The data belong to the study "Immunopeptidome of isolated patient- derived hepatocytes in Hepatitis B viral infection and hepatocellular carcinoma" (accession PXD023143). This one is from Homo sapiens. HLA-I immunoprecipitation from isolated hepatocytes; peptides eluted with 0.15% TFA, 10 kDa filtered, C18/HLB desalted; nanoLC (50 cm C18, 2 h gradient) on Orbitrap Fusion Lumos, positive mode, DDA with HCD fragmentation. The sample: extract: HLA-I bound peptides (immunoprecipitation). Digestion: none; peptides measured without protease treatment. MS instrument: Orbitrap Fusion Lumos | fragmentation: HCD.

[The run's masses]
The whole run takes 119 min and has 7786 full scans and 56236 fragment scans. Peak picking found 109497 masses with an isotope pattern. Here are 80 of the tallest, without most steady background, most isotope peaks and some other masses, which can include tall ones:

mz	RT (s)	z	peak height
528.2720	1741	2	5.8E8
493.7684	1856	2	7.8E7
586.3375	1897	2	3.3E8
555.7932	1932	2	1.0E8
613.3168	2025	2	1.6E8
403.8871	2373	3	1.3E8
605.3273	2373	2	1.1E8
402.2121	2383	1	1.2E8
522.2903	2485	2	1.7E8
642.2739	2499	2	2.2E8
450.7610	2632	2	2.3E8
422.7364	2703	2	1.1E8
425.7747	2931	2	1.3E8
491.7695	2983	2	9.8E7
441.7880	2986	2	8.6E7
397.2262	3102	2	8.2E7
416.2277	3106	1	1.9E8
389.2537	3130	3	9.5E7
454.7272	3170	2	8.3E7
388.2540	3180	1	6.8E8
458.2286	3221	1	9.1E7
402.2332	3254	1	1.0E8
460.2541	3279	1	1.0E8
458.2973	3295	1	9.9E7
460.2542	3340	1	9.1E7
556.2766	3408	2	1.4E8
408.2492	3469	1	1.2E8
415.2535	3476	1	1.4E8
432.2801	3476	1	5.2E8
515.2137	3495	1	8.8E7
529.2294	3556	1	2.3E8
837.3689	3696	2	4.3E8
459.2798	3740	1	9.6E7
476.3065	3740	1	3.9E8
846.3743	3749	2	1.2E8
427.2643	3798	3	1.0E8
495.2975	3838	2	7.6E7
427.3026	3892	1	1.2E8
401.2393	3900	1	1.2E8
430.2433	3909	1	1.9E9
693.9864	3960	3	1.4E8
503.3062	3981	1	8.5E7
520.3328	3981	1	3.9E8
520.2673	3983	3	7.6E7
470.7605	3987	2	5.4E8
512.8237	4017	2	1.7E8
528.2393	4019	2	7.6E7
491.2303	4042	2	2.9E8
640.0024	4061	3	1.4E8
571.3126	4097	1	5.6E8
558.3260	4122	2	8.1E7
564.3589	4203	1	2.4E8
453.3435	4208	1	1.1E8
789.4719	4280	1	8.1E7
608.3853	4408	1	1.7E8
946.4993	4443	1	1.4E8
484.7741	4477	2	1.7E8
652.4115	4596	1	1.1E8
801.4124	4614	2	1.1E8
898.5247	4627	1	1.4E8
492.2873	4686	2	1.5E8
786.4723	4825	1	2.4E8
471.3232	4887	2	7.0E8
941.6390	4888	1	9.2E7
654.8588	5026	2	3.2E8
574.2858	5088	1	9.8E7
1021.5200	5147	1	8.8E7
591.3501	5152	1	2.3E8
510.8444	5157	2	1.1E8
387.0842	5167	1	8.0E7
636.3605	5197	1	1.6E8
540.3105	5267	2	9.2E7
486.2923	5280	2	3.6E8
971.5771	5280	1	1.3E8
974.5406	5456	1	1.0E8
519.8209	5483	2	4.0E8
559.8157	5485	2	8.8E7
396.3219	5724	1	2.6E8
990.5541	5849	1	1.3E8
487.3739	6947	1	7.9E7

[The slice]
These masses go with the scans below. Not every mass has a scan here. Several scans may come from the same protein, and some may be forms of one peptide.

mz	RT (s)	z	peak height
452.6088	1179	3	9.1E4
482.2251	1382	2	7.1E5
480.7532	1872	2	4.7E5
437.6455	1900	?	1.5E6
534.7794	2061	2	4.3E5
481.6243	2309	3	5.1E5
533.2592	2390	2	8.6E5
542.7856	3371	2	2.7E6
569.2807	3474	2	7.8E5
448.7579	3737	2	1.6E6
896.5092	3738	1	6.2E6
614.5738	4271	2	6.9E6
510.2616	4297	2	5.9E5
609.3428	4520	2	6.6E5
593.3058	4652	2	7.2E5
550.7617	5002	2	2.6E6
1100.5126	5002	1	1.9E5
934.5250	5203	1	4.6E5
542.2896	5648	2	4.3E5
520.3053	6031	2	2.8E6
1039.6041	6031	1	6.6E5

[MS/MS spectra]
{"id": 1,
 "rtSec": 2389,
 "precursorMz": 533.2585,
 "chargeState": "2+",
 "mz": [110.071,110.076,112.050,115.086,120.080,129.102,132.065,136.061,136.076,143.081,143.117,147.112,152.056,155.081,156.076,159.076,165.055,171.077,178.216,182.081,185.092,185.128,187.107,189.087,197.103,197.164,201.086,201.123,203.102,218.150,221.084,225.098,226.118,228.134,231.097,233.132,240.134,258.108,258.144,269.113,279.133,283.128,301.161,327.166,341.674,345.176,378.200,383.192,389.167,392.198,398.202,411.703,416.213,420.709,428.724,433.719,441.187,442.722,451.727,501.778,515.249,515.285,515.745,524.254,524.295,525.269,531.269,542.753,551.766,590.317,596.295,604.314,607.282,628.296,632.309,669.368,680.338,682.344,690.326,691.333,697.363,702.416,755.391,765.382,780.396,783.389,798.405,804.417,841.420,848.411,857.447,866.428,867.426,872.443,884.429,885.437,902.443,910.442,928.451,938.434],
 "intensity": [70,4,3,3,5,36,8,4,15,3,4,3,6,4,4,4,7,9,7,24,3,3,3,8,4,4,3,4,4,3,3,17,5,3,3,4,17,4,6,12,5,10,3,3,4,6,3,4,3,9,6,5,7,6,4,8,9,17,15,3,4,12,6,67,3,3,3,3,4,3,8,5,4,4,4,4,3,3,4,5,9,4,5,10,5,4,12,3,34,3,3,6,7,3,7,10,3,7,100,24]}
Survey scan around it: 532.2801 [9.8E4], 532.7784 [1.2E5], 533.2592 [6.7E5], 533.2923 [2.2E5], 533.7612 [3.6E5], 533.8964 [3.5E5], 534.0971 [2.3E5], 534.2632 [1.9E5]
Call: HSGRPFTTY
ID confidence: 99%
Labelled peaks: 182.081: y1 +Y | 283.128: y2 +T | 628.296: y5 +PFT | 841.420: y7 +GR | 928.451: y8 +S | 225.098: b2 +HS | 682.344: b6 | 341.674: b6^2+ | 783.389: b7 +T | 392.198: b7^2+ | 884.429: b8 +T | 442.722: b8^2+ | 910.442: y8-18 | 765.382: b7-18 | 383.192: b7-18^2+ | 866.428: b8-18 | 433.719: b8-18^2+ | 197.103: a2 | 755.391: a7 | 524.254: p-18^2+ | 185.092: TT-18 internal | 203.102: TT internal | 301.161: SGR internal | 110.071: immonium H | 120.080: immonium F | 136.076: immonium Y

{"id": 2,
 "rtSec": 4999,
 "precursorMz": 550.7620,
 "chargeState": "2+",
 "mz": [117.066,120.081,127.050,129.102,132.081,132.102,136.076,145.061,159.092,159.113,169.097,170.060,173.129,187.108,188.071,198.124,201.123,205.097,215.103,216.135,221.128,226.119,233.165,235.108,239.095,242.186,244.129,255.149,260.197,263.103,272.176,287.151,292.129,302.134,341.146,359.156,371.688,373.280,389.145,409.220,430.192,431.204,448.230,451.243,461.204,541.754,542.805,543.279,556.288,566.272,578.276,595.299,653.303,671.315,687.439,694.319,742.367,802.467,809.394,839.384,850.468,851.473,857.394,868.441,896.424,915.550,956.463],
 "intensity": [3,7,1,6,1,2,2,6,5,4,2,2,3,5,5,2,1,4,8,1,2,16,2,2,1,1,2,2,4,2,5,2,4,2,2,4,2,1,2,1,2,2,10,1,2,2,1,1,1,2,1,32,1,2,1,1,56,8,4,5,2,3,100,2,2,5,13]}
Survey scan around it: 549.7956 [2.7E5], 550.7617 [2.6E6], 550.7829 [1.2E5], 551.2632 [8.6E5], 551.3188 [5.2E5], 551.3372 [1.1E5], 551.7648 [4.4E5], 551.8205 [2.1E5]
Call: GSVDFFRSW
ID confidence: 99%
Labelled peaks: 205.097: y1 +W | 292.129: y2 +S | 448.230: y3 +R | 595.299: y4 +F | 742.367: y5 +F | 371.688: y5^2+ | 857.394: y6 +D | 956.463: y7 +V | 145.061: b2 +GS | 244.129: b3 +V | 359.156: b4 +D | 809.394: b7 +FFR | 896.424: b8 +S | 431.204: y3-17 | 578.276: y4-17 | 839.384: y6-18 | 127.050: b2-18 | 226.119: b3-18 | 341.146: b4-18 | 117.066: a2 | 216.135: a3 | 541.754: p-18^2+ | 159.113: SV-28 internal | 169.097: SV-18 internal | 187.108: SV internal | 215.103: VD internal | 235.108: DF-28 internal | 263.103: DF internal | 302.134: SVD internal | 451.243: FFR internal | 566.272: DFFR internal | 120.081: immonium F | 159.092: immonium W
Probable co-eluting peptide: WLDNTVIKL, charge 2, m/z 551.32; its peaks: 132.102: y1 | 260.197: y2 | 373.280: y3 | 687.439: y6 | 802.467: y7 | 915.550: y8

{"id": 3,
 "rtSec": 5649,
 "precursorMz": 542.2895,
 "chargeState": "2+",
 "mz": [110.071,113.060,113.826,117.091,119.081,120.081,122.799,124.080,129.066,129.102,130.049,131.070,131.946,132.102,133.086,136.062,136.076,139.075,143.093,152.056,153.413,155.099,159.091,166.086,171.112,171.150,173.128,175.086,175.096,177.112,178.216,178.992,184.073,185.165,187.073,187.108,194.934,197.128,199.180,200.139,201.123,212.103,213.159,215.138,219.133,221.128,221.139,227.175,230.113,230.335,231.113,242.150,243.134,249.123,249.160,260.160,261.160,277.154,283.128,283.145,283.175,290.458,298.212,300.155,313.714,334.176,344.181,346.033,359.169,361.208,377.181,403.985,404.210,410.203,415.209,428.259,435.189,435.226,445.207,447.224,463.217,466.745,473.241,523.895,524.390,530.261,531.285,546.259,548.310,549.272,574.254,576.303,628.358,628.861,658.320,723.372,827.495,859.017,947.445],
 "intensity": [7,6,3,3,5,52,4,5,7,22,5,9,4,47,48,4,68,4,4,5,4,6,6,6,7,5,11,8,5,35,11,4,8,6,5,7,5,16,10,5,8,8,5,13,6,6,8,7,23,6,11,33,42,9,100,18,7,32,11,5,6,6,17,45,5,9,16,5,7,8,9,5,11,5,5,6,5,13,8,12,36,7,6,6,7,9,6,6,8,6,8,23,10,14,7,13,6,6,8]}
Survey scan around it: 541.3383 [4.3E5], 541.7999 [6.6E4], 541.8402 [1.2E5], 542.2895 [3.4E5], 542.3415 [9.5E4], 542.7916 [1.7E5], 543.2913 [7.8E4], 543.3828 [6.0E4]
Call: YIGEIFTQI
ID confidence: 98%
Labelled peaks: 132.102: y1 +I | 260.160: y2 +Q | 361.208: y3 +T | 277.154: b2 +YI | 334.176: b3 +G | 463.217: b4 +E | 576.303: b5 +I | 723.372: b6 +F | 242.150: y2-18 | 243.134: y2-17 | 344.181: y3-17 | 445.207: b4-18 | 249.160: a2 | 435.226: a4 | 548.310: a5 | 300.155: IGE internal | 359.169: FTQ-18 internal | 377.181: FTQ internal | 447.224: GEIF internal | 120.081: immonium F | 136.076: immonium Y

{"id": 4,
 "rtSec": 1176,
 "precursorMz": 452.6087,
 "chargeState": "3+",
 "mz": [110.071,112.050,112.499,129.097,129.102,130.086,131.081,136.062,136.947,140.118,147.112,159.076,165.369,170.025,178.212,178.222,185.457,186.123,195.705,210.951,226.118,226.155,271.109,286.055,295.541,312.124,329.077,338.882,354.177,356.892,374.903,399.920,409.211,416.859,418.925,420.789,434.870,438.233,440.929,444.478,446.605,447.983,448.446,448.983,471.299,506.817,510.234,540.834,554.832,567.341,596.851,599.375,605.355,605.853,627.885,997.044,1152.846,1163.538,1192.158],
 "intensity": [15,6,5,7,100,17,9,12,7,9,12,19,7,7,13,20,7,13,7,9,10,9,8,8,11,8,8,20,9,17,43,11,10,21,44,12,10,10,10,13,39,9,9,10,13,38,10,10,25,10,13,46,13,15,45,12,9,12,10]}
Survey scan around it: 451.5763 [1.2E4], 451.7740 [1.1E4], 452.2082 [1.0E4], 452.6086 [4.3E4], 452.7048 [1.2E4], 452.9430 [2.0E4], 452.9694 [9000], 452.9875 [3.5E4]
Call: TGGKAPRKQLATK
ID confidence: 99%
Labelled peaks: 147.112: y1 +K | 471.299: y8^2+ | 506.817: y9^2+ +A | 599.375: y11^2+ +GK | 399.920: y11^3+ | 627.885: y12^2+ +G | 418.925: y12^3+ | 159.076: b2 +TG | 554.832: b11^2+ | 605.355: b12^2+ +T | 129.102: y1-18 | 130.086: y1-17 | 131.081: a2 | 446.605: p-18^3+ | 605.853: b12^2+ iso1

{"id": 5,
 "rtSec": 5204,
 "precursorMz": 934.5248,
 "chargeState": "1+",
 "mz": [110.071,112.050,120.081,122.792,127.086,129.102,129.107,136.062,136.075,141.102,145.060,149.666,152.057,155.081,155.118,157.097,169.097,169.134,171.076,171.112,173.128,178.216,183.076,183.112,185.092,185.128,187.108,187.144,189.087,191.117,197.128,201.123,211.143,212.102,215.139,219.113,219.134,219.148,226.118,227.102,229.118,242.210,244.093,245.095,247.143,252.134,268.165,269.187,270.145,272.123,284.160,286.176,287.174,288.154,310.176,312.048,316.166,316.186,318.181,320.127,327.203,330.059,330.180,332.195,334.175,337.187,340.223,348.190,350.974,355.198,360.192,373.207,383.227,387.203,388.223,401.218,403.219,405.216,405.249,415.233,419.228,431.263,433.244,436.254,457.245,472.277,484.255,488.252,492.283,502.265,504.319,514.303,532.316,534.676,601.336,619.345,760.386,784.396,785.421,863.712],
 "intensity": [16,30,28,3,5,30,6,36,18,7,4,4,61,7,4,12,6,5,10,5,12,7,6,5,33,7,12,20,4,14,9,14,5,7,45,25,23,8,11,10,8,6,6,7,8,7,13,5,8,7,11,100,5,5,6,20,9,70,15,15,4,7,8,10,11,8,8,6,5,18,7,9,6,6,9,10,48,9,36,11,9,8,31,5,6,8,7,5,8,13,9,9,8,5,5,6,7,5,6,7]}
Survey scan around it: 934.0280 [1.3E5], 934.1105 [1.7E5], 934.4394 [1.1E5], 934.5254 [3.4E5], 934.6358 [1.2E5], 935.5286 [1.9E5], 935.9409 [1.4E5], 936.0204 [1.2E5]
Call: TLAFVSPSL
ID confidence: 99%
Labelled peaks: 219.134: y2 +SL | 316.186: y3 +P | 403.219: y4 +S | 215.139: b2 +TL | 286.176: b3 +A | 433.244: b4 +F | 532.316: b5 +V | 619.345: b6 +S | 201.123: y2-18 | 415.233: b4-18 | 514.303: b5-18 | 601.336: b6-18 | 785.421: b8-18 | 187.144: a2 | 405.249: a4 | 504.319: a5 | 272.123: SPS internal | 284.160: VSP internal | 316.166: FVS-18 internal | 318.181: AFV internal | 332.195: LAF internal | 334.175: FVS internal | 405.216: AFVS internal | 431.263: LAFV internal | 120.081: immonium F

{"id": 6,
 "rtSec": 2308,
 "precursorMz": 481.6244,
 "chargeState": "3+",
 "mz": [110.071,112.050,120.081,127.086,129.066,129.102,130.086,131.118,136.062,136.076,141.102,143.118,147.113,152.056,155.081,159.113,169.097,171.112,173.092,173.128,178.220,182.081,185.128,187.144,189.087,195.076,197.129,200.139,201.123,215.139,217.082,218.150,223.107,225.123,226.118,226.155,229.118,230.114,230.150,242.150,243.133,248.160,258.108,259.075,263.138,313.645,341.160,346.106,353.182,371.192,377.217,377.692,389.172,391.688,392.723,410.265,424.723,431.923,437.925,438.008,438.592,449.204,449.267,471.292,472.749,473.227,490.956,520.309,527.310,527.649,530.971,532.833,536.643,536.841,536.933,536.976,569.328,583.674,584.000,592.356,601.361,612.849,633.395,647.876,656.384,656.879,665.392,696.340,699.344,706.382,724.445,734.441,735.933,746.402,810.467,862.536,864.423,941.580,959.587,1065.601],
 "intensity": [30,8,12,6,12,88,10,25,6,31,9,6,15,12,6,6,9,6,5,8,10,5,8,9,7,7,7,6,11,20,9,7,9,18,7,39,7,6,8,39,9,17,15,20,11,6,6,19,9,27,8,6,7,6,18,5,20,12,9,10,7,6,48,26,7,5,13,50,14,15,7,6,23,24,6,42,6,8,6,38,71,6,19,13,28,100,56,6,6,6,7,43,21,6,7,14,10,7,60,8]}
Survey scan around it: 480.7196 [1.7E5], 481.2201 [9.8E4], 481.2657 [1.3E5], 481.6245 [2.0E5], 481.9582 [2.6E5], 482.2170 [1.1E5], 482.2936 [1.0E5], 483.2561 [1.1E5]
Call: IQELPKTISGKTK
ID confidence: 99%
Labelled peaks: 147.113: y1 +K | 248.160: y2 +T | 520.309: y5 +SGK | 633.395: y6 +I | 734.441: y7 +T | 862.536: y8 +K | 959.587: y9 +P | 536.841: y10^2+ +L | 601.361: y11^2+ +E | 665.392: y12^2+ +Q | 242.150: b2 +IQ | 371.192: b3 +E | 810.467: b7 | 129.102: y1-18 | 130.086: y1-17 | 230.150: y2-18 | 941.580: y9-18 | 471.292: y9-18^2+ | 592.356: y11-18^2+ | 656.384: y12-18^2+ | 656.879: y12-17^2+ | 225.123: b2-17 | 353.182: b3-18 | 173.128: IS-28 internal | 187.144: TI-28 internal | 197.129: TI-18 internal | 201.123: IS internal | 215.139: TI internal | 226.155: PK internal | 230.114: QE-28 internal | 243.133: EL internal | 258.108: QE internal

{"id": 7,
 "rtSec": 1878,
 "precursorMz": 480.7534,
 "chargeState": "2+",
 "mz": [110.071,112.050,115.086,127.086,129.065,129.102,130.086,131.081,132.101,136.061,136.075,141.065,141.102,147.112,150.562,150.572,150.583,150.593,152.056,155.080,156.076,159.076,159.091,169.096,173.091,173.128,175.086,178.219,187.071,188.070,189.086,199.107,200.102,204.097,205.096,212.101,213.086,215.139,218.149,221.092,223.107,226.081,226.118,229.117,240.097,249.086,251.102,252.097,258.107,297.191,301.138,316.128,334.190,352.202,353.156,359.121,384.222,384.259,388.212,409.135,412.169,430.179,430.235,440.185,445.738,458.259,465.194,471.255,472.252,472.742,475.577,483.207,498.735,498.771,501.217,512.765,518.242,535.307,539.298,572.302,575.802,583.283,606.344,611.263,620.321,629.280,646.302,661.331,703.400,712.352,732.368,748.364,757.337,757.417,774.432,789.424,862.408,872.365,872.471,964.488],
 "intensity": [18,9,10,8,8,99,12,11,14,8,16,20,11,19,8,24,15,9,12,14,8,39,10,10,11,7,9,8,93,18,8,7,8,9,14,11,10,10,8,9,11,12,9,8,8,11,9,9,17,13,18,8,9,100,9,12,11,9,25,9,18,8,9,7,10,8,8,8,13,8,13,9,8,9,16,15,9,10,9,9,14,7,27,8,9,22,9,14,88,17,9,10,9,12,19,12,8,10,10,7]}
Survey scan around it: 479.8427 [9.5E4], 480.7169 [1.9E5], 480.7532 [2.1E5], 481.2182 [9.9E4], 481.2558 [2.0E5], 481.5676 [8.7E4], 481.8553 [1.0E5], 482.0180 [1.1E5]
Call: GEAPAKSSTL
ID confidence: 99%
Labelled peaks: 132.101: y1 +L | 535.307: y5 | 606.344: y6 +A | 703.400: y7 +P | 352.202: y7^2+ | 774.432: y8 +A | 187.071: b2 +GE | 258.107: b3 +A | 215.139: y2-18 | 757.417: y8-17 | 240.097: b3-18 | 159.076: a2 | 297.191: PAK internal | 384.222: PAKS internal | 471.255: PAKSS internal | 572.302: PAKSST internal

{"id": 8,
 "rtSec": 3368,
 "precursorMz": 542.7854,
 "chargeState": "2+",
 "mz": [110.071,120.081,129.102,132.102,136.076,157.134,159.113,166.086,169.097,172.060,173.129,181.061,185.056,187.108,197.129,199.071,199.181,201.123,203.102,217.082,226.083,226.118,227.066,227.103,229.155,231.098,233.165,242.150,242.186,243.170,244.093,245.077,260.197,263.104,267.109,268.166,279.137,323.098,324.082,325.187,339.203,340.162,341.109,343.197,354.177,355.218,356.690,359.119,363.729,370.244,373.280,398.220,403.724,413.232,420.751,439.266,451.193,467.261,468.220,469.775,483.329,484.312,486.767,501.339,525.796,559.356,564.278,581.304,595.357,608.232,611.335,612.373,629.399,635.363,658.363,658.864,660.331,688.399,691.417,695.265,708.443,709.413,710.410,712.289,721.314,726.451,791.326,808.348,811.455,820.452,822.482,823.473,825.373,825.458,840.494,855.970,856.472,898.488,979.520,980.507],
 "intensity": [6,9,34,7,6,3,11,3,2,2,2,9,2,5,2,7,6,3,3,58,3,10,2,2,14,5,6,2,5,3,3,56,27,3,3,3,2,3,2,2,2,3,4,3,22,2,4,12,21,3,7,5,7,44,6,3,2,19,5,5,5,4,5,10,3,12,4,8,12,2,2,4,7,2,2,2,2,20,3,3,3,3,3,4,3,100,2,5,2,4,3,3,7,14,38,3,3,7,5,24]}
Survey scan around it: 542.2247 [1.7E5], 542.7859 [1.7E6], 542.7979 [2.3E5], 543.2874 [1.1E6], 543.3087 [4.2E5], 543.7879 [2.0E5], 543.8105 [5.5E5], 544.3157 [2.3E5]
Call: DENPQQLKL
ID confidence: 99%
Labelled peaks: 132.102: y1 +L | 260.197: y2 +K | 373.280: y3 +L | 501.339: y4 +Q | 629.399: y5 +Q | 726.451: y6 +P | 363.729: y6^2+ | 840.494: y7 +N | 420.751: y7^2+ | 245.077: b2 +DE | 359.119: b3 +N | 712.289: b6 +PQQ | 825.373: b7 +L | 242.186: y2-18 | 243.170: y2-17 | 483.329: y4-18 | 484.312: y4-17 | 612.373: y5-17 | 355.218: y6-17^2+ | 823.473: y7-17 | 227.066: b2-18 | 341.109: b3-18 | 695.265: b6-17 | 808.348: b7-17 | 217.082: a2 | 226.083: EN-18 internal | 226.118: PQ internal | 242.150: QL internal | 244.093: EN internal | 340.162: NPQ internal | 354.177: PQQ internal | 370.244: QLK internal | 467.261: PQQL internal | 468.220: NPQQ internal | 595.357: PQQLK internal

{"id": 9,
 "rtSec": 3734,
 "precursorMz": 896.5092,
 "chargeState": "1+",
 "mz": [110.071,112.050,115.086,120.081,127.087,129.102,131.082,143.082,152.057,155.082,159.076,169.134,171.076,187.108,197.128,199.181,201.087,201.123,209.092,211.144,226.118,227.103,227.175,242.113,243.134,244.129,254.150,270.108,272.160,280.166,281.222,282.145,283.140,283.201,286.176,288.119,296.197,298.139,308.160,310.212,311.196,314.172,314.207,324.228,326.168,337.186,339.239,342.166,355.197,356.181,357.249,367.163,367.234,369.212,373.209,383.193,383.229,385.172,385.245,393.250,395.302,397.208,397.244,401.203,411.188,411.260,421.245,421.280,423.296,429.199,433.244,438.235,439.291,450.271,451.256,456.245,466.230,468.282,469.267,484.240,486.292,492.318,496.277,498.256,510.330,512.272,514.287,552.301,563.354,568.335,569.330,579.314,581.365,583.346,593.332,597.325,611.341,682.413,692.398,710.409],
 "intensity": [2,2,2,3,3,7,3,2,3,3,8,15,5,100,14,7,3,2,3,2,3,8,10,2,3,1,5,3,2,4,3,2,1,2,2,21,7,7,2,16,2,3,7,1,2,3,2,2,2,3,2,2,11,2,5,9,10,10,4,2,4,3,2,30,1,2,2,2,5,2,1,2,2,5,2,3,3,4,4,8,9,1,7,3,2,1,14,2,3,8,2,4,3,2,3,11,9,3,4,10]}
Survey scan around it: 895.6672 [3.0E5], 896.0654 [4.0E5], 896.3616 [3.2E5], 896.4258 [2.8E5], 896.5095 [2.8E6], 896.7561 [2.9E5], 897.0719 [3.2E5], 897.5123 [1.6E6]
Call: LLSAEPVPA
ID confidence: 99%
Labelled peaks: 187.108: y2 +PA | 286.176: y3 +V | 383.229: y4 +P | 512.272: y5 +E | 227.175: b2 +LL | 314.207: b3 +S | 385.245: b4 +A | 514.287: b5 +E | 611.341: b6 +P | 710.409: b7 +V | 367.234: b4-18 | 496.277: b5-18 | 593.332: b6-18 | 692.398: b7-18 | 199.181: a2 | 357.249: a4 | 486.292: a5 | 583.346: a6 | 682.413: a7 | 254.150: LSA-18 internal | 270.108: SAE-18 internal | 272.160: LSA internal | 288.119: SAE internal | 298.139: AEP internal | 308.160: EPV-18 internal | 326.168: EPV internal | 385.172: SAEP internal | 397.208: AEPV internal | 401.203: LSAE internal

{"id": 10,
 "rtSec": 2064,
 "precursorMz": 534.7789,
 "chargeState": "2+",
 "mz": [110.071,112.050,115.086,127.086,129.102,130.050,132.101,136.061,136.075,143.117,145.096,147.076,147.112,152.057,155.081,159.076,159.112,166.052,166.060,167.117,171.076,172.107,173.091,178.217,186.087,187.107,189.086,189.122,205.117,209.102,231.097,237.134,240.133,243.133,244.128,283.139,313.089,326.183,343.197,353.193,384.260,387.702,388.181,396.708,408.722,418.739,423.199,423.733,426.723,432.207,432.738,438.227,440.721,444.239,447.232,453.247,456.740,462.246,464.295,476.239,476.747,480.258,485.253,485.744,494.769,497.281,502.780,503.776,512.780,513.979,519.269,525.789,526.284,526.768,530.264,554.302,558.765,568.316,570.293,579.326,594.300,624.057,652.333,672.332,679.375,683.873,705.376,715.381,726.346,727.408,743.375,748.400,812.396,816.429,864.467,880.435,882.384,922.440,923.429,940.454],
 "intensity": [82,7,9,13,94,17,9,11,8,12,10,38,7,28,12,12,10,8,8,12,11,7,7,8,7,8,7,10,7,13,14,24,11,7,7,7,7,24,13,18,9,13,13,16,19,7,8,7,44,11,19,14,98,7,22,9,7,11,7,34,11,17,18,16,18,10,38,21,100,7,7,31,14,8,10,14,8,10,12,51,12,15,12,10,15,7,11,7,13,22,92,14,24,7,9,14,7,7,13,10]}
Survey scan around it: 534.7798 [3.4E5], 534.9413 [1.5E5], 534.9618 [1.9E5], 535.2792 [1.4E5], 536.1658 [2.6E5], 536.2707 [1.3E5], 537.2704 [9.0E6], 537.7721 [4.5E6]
Call: KQM(ox)EPLHAV
ID confidence: 99%
Labelled peaks: 189.122: y2 +AV | 326.183: y3 +H | 812.396: y7 | 940.454: y8 +Q | 743.375: b6 | 880.435: b7 +H | 440.721: b7^2+ | 476.239: b8^2+ +A | 748.400: y7-64 | 922.440: y8-18 | 923.429: y8-17 | 240.133: b2-17 | 679.375: b6-64 | 726.346: b6-17 | 432.207: b7-17^2+ | 715.381: a6 | 502.780: p-64^2+ | 110.071: immonium H

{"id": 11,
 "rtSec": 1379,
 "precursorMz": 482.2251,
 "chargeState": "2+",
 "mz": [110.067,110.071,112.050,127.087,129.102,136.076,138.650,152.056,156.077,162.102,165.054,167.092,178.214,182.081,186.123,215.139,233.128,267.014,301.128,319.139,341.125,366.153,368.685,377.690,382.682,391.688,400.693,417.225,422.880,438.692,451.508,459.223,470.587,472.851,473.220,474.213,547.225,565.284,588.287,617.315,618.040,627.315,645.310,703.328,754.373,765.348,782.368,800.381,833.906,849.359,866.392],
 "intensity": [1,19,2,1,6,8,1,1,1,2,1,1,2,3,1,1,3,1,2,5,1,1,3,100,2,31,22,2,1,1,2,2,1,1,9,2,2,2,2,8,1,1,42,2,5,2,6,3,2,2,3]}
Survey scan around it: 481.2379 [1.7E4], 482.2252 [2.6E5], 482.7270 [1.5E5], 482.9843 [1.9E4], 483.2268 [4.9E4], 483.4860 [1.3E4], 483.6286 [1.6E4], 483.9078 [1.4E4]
Call: unidentified

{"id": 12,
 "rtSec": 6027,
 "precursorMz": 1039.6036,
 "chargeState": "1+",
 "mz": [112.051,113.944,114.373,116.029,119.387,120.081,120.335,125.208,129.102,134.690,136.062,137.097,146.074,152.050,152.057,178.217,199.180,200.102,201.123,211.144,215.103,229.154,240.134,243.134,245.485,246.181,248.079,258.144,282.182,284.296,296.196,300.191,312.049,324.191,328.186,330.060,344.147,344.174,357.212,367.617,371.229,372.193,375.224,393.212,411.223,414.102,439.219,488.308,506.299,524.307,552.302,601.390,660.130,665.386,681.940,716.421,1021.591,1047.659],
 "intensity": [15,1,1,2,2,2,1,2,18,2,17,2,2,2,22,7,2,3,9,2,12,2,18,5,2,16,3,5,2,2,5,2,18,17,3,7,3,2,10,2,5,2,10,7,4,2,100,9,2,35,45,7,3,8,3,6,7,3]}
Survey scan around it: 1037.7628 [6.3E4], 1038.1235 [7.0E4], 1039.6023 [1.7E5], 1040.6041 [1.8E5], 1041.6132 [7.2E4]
Call: (pyro)-QLVDIIEKV
ID confidence: 99%
Labelled peaks: 246.181: y2 +KV | 375.224: y3 +E | 488.308: y4 +I | 601.390: y5 +I | 716.421: y6 +D | 324.191: b3 +(pyro)-QLV | 439.219: b4 +D | 552.302: b5 +I | 665.386: b6 +I | 357.212: y3-18 | 296.196: a3 | 411.223: a4 | 524.307: a5 | 1021.591: p-18 | 215.103: VD internal | 240.134: EK-18 internal | 243.134: IE internal | 258.144: EK internal | 328.186: LVD internal | 371.229: IEK internal

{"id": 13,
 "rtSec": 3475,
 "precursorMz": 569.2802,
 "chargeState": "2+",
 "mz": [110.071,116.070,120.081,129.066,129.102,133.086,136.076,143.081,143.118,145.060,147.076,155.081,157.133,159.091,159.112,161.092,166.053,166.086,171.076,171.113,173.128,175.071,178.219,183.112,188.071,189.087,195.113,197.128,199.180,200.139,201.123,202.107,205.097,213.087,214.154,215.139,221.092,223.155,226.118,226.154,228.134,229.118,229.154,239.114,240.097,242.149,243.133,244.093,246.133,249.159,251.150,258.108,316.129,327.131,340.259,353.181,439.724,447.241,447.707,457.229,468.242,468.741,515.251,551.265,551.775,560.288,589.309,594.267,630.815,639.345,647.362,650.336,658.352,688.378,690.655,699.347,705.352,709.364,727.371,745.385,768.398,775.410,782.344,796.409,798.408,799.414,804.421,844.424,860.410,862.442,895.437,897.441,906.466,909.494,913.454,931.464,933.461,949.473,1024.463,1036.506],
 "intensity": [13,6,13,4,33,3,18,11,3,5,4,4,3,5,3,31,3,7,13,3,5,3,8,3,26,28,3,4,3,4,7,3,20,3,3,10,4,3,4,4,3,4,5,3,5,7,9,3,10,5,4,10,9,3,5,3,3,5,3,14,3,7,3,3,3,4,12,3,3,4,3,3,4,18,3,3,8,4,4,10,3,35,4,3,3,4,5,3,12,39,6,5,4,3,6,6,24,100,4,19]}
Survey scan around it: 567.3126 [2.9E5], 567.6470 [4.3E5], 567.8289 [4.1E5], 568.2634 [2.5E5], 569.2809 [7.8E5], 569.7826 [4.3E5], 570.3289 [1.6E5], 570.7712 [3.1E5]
Call: TSSSSVRVEW
ID confidence: 99%
Labelled peaks: 205.097: y1 +W | 589.309: y4 +RVE | 688.378: y5 +V | 775.410: y6 +S | 862.442: y7 +S | 949.473: y8 +S | 1036.506: y9 +S | 189.087: b2 +TS | 705.352: b7 | 353.181: b7^2+ | 804.421: b8 +V | 933.461: b9 +E | 316.129: y2-18 | 844.424: y7-18 | 931.464: y8-18 | 171.076: b2-18 | 258.108: b3-18 | 161.092: a2 | 147.076: SS-28 internal | 175.071: SS internal | 201.123: VE-28 internal | 229.118: VE internal | 159.091: immonium W

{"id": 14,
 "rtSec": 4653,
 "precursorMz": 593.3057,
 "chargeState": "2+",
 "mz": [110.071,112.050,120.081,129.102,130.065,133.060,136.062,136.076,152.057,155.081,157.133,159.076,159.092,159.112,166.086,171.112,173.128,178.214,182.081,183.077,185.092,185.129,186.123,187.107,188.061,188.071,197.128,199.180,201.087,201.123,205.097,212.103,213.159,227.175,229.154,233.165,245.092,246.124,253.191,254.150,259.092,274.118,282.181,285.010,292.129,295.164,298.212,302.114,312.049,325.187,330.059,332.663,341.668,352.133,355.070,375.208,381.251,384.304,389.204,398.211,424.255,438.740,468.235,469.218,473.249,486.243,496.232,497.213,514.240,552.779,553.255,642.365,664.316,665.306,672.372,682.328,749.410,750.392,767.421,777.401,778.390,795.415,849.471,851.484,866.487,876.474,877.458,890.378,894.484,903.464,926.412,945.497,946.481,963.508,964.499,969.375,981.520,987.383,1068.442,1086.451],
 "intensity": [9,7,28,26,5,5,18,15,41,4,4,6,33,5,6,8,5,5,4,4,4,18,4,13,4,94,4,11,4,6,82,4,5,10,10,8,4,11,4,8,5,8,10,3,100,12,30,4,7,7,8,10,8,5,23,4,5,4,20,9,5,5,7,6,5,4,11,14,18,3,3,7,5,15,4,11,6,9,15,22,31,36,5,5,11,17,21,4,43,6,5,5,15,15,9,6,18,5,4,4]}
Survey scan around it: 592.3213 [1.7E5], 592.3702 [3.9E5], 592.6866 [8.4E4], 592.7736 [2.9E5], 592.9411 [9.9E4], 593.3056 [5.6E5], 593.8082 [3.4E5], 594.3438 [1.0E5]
Call: QTFHPALVSW
ID confidence: 99%
Labelled peaks: 205.097: y1 +W | 292.129: y2 +S | 672.372: y6 | 514.240: b4 | 682.328: b6 +PA | 341.668: b6^2+ | 795.415: b7 +L | 398.211: b7^2+ | 894.484: b8 +V | 981.520: b9 +S | 274.118: y2-18 | 212.103: b2-18 | 496.232: b4-18 | 497.213: b4-17 | 664.316: b6-18 | 665.306: b6-17 | 332.663: b6-18^2+ | 777.401: b7-18 | 778.390: b7-17 | 389.204: b7-18^2+ | 876.474: b8-18 | 877.458: b8-17 | 438.740: b8-18^2+ | 963.508: b9-18 | 486.243: a4 | 767.421: a7 | 866.487: a8 | 157.133: AL-28 internal | 159.112: VS-28 internal | 185.129: AL internal | 187.107: VS internal | 213.159: LV internal | 282.181: PAL internal | 381.251: PALV internal | 110.071: immonium H | 120.081: immonium F | 159.092: immonium W

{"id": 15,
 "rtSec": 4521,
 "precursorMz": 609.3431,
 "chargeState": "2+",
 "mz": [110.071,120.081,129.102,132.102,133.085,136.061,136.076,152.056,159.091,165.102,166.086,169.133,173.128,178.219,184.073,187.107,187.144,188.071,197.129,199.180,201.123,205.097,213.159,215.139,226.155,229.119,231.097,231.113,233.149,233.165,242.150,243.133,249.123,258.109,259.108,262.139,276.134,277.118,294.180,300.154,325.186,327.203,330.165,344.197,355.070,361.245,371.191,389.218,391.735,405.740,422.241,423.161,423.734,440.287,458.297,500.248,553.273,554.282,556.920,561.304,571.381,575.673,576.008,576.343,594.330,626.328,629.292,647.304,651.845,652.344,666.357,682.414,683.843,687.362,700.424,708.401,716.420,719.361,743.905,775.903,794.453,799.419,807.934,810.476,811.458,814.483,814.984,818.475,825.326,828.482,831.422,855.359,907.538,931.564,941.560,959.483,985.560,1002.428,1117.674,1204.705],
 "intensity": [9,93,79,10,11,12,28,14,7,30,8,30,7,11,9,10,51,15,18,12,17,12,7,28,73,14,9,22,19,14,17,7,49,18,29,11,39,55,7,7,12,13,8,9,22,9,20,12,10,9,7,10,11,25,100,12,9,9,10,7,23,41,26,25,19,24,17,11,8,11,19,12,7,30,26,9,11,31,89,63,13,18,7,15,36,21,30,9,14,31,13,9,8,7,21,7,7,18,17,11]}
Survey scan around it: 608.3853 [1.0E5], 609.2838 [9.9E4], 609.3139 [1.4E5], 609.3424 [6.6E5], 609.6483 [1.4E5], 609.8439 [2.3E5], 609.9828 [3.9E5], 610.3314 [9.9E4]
Call: EFIQELPKTI
ID confidence: 99%
Labelled peaks: 132.102: y1 +I | 233.149: y2 +T | 361.245: y3 +K | 458.297: y4 +P | 571.381: y5 +L | 700.424: y6 +E | 828.482: y7 +Q | 941.560: y8 +I | 277.118: b2 +EF | 647.304: b5 +IQE | 215.139: y2-18 | 440.287: y4-18 | 682.414: y6-18 | 810.476: y7-18 | 811.458: y7-17 | 405.740: y7-18^2+ | 259.108: b2-18 | 500.248: b4-18 | 629.292: b5-18 | 249.123: a2 | 327.203: PKT internal | 371.191: IQE internal | 389.218: FIQ internal | 120.081: immonium F
Probable co-eluting peptide: VPPVQVSPLIKLGRYSA, charge 3, m/z 608.70; its peaks: 197.129: b2 | 294.180: b3 | 553.273: y5 | 666.357: y6 | 794.453: y7 | 907.538: y8 | 1117.674: y10 | 1204.705: y11

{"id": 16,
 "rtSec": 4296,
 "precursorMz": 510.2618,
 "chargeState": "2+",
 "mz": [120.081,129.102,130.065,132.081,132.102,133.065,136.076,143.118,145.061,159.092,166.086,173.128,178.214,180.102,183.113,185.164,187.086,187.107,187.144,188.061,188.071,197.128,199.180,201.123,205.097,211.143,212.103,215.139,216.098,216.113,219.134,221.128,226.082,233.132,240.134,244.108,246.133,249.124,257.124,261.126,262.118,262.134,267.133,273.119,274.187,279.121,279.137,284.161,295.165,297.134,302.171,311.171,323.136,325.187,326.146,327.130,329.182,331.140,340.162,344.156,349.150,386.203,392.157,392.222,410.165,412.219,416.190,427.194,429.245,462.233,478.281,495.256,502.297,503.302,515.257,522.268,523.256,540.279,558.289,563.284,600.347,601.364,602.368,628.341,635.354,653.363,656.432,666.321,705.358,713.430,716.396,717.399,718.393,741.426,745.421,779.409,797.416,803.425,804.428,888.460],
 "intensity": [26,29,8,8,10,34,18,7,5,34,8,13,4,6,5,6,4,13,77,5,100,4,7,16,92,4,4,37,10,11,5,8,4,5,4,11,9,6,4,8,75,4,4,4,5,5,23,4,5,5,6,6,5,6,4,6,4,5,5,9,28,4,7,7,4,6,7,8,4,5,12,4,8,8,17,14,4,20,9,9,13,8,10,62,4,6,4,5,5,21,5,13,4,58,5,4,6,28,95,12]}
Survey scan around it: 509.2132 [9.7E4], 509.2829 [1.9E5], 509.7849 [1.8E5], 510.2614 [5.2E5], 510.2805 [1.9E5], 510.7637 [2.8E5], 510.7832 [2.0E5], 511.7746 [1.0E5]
Call: LSQGATLSGW
ID confidence: 99%
Labelled peaks: 205.097: y1 +W | 262.118: y2 +G | 349.150: y3 +S | 462.233: y4 +L | 563.284: y5 +T | 201.123: b2 +LS | 329.182: b3 +Q | 386.203: b4 +G | 558.289: b6 +AT | 187.086: y1-18 | 244.108: y2-18 | 331.140: y3-18 | 183.113: b2-18 | 311.171: b3-18 | 540.279: b6-18 | 653.363: b7-18 | 797.416: b9-18 | 173.128: a2 | 257.124: QGA internal | 273.119: SQG internal | 284.161: TLS-18 internal | 302.171: TLS internal | 344.156: SQGA internal | 159.092: immonium W
Probable co-eluting peptide: RGSDVIIM(ox)L, charge 2, m/z 510.28; its peaks: 132.102: y1 | 279.137: y2 | 392.222: y3 | 416.190: b4 | 515.257: b5 | 628.341: b6 | 741.426: b7 | 888.460: b8

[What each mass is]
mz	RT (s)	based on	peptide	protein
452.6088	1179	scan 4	TGGKAPRKQLATK	H3-3A (or a close relative)
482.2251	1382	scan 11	no label	-
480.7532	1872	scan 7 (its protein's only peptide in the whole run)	GEAPAKSSTL	SLC35D1 (rests on one peptide)
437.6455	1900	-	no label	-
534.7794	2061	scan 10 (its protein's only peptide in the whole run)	KQM(ox)EPLHAV	SLC13A5 (rests on one peptide)
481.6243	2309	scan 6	IQELPKTISGKTK	ACSM3
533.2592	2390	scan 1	HSGRPFTTY	FCN3
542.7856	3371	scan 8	DENPQQLKL	CD79B
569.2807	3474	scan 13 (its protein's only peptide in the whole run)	TSSSSVRVEW	CISD1 (rests on one peptide)
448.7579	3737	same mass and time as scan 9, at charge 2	LLSAEPVPA	CD79B
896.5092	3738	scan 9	LLSAEPVPA	CD79B
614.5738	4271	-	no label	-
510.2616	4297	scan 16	LSQGATLSGW	FCN3
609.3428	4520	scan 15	EFIQELPKTI	ACSM3
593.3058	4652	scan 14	QTFHPALVSW	SUN2
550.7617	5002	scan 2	GSVDFFRSW	FCN3
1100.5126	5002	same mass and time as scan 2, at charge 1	GSVDFFRSW	FCN3
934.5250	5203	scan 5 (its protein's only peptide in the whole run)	TLAFVSPSL	GATAD2A (rests on one peptide)
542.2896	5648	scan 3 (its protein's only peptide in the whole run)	YIGEIFTQI	SERPINB6 (rests on one peptide)
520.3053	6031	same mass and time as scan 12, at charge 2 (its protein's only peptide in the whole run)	(pyro)-QLVDIIEKV	PSME3 (rests on one peptide)
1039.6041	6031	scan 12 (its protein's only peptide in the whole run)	(pyro)-QLVDIIEKV	PSME3 (rests on one peptide)

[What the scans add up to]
- Scans 1, 2 and 16: 3 peptides of Ficolin-3 (FCN3, O75636). These scans cover residues 97-106, 139-147 and 226-234 of its 299 residues.
- Scans 6 and 15: 2 peptides of Acyl-coenzyme A synthetase ACSM3, mitochondrial (ACSM3, Q53FZ2). These scans cover residues 560-574 of its 586 residues.
- Scans 8 and 9: 2 peptides of B-cell antigen receptor complex-associated protein beta chain (CD79B, P40259). These scans cover residues 20-28 and 83-91 of its 229 residues.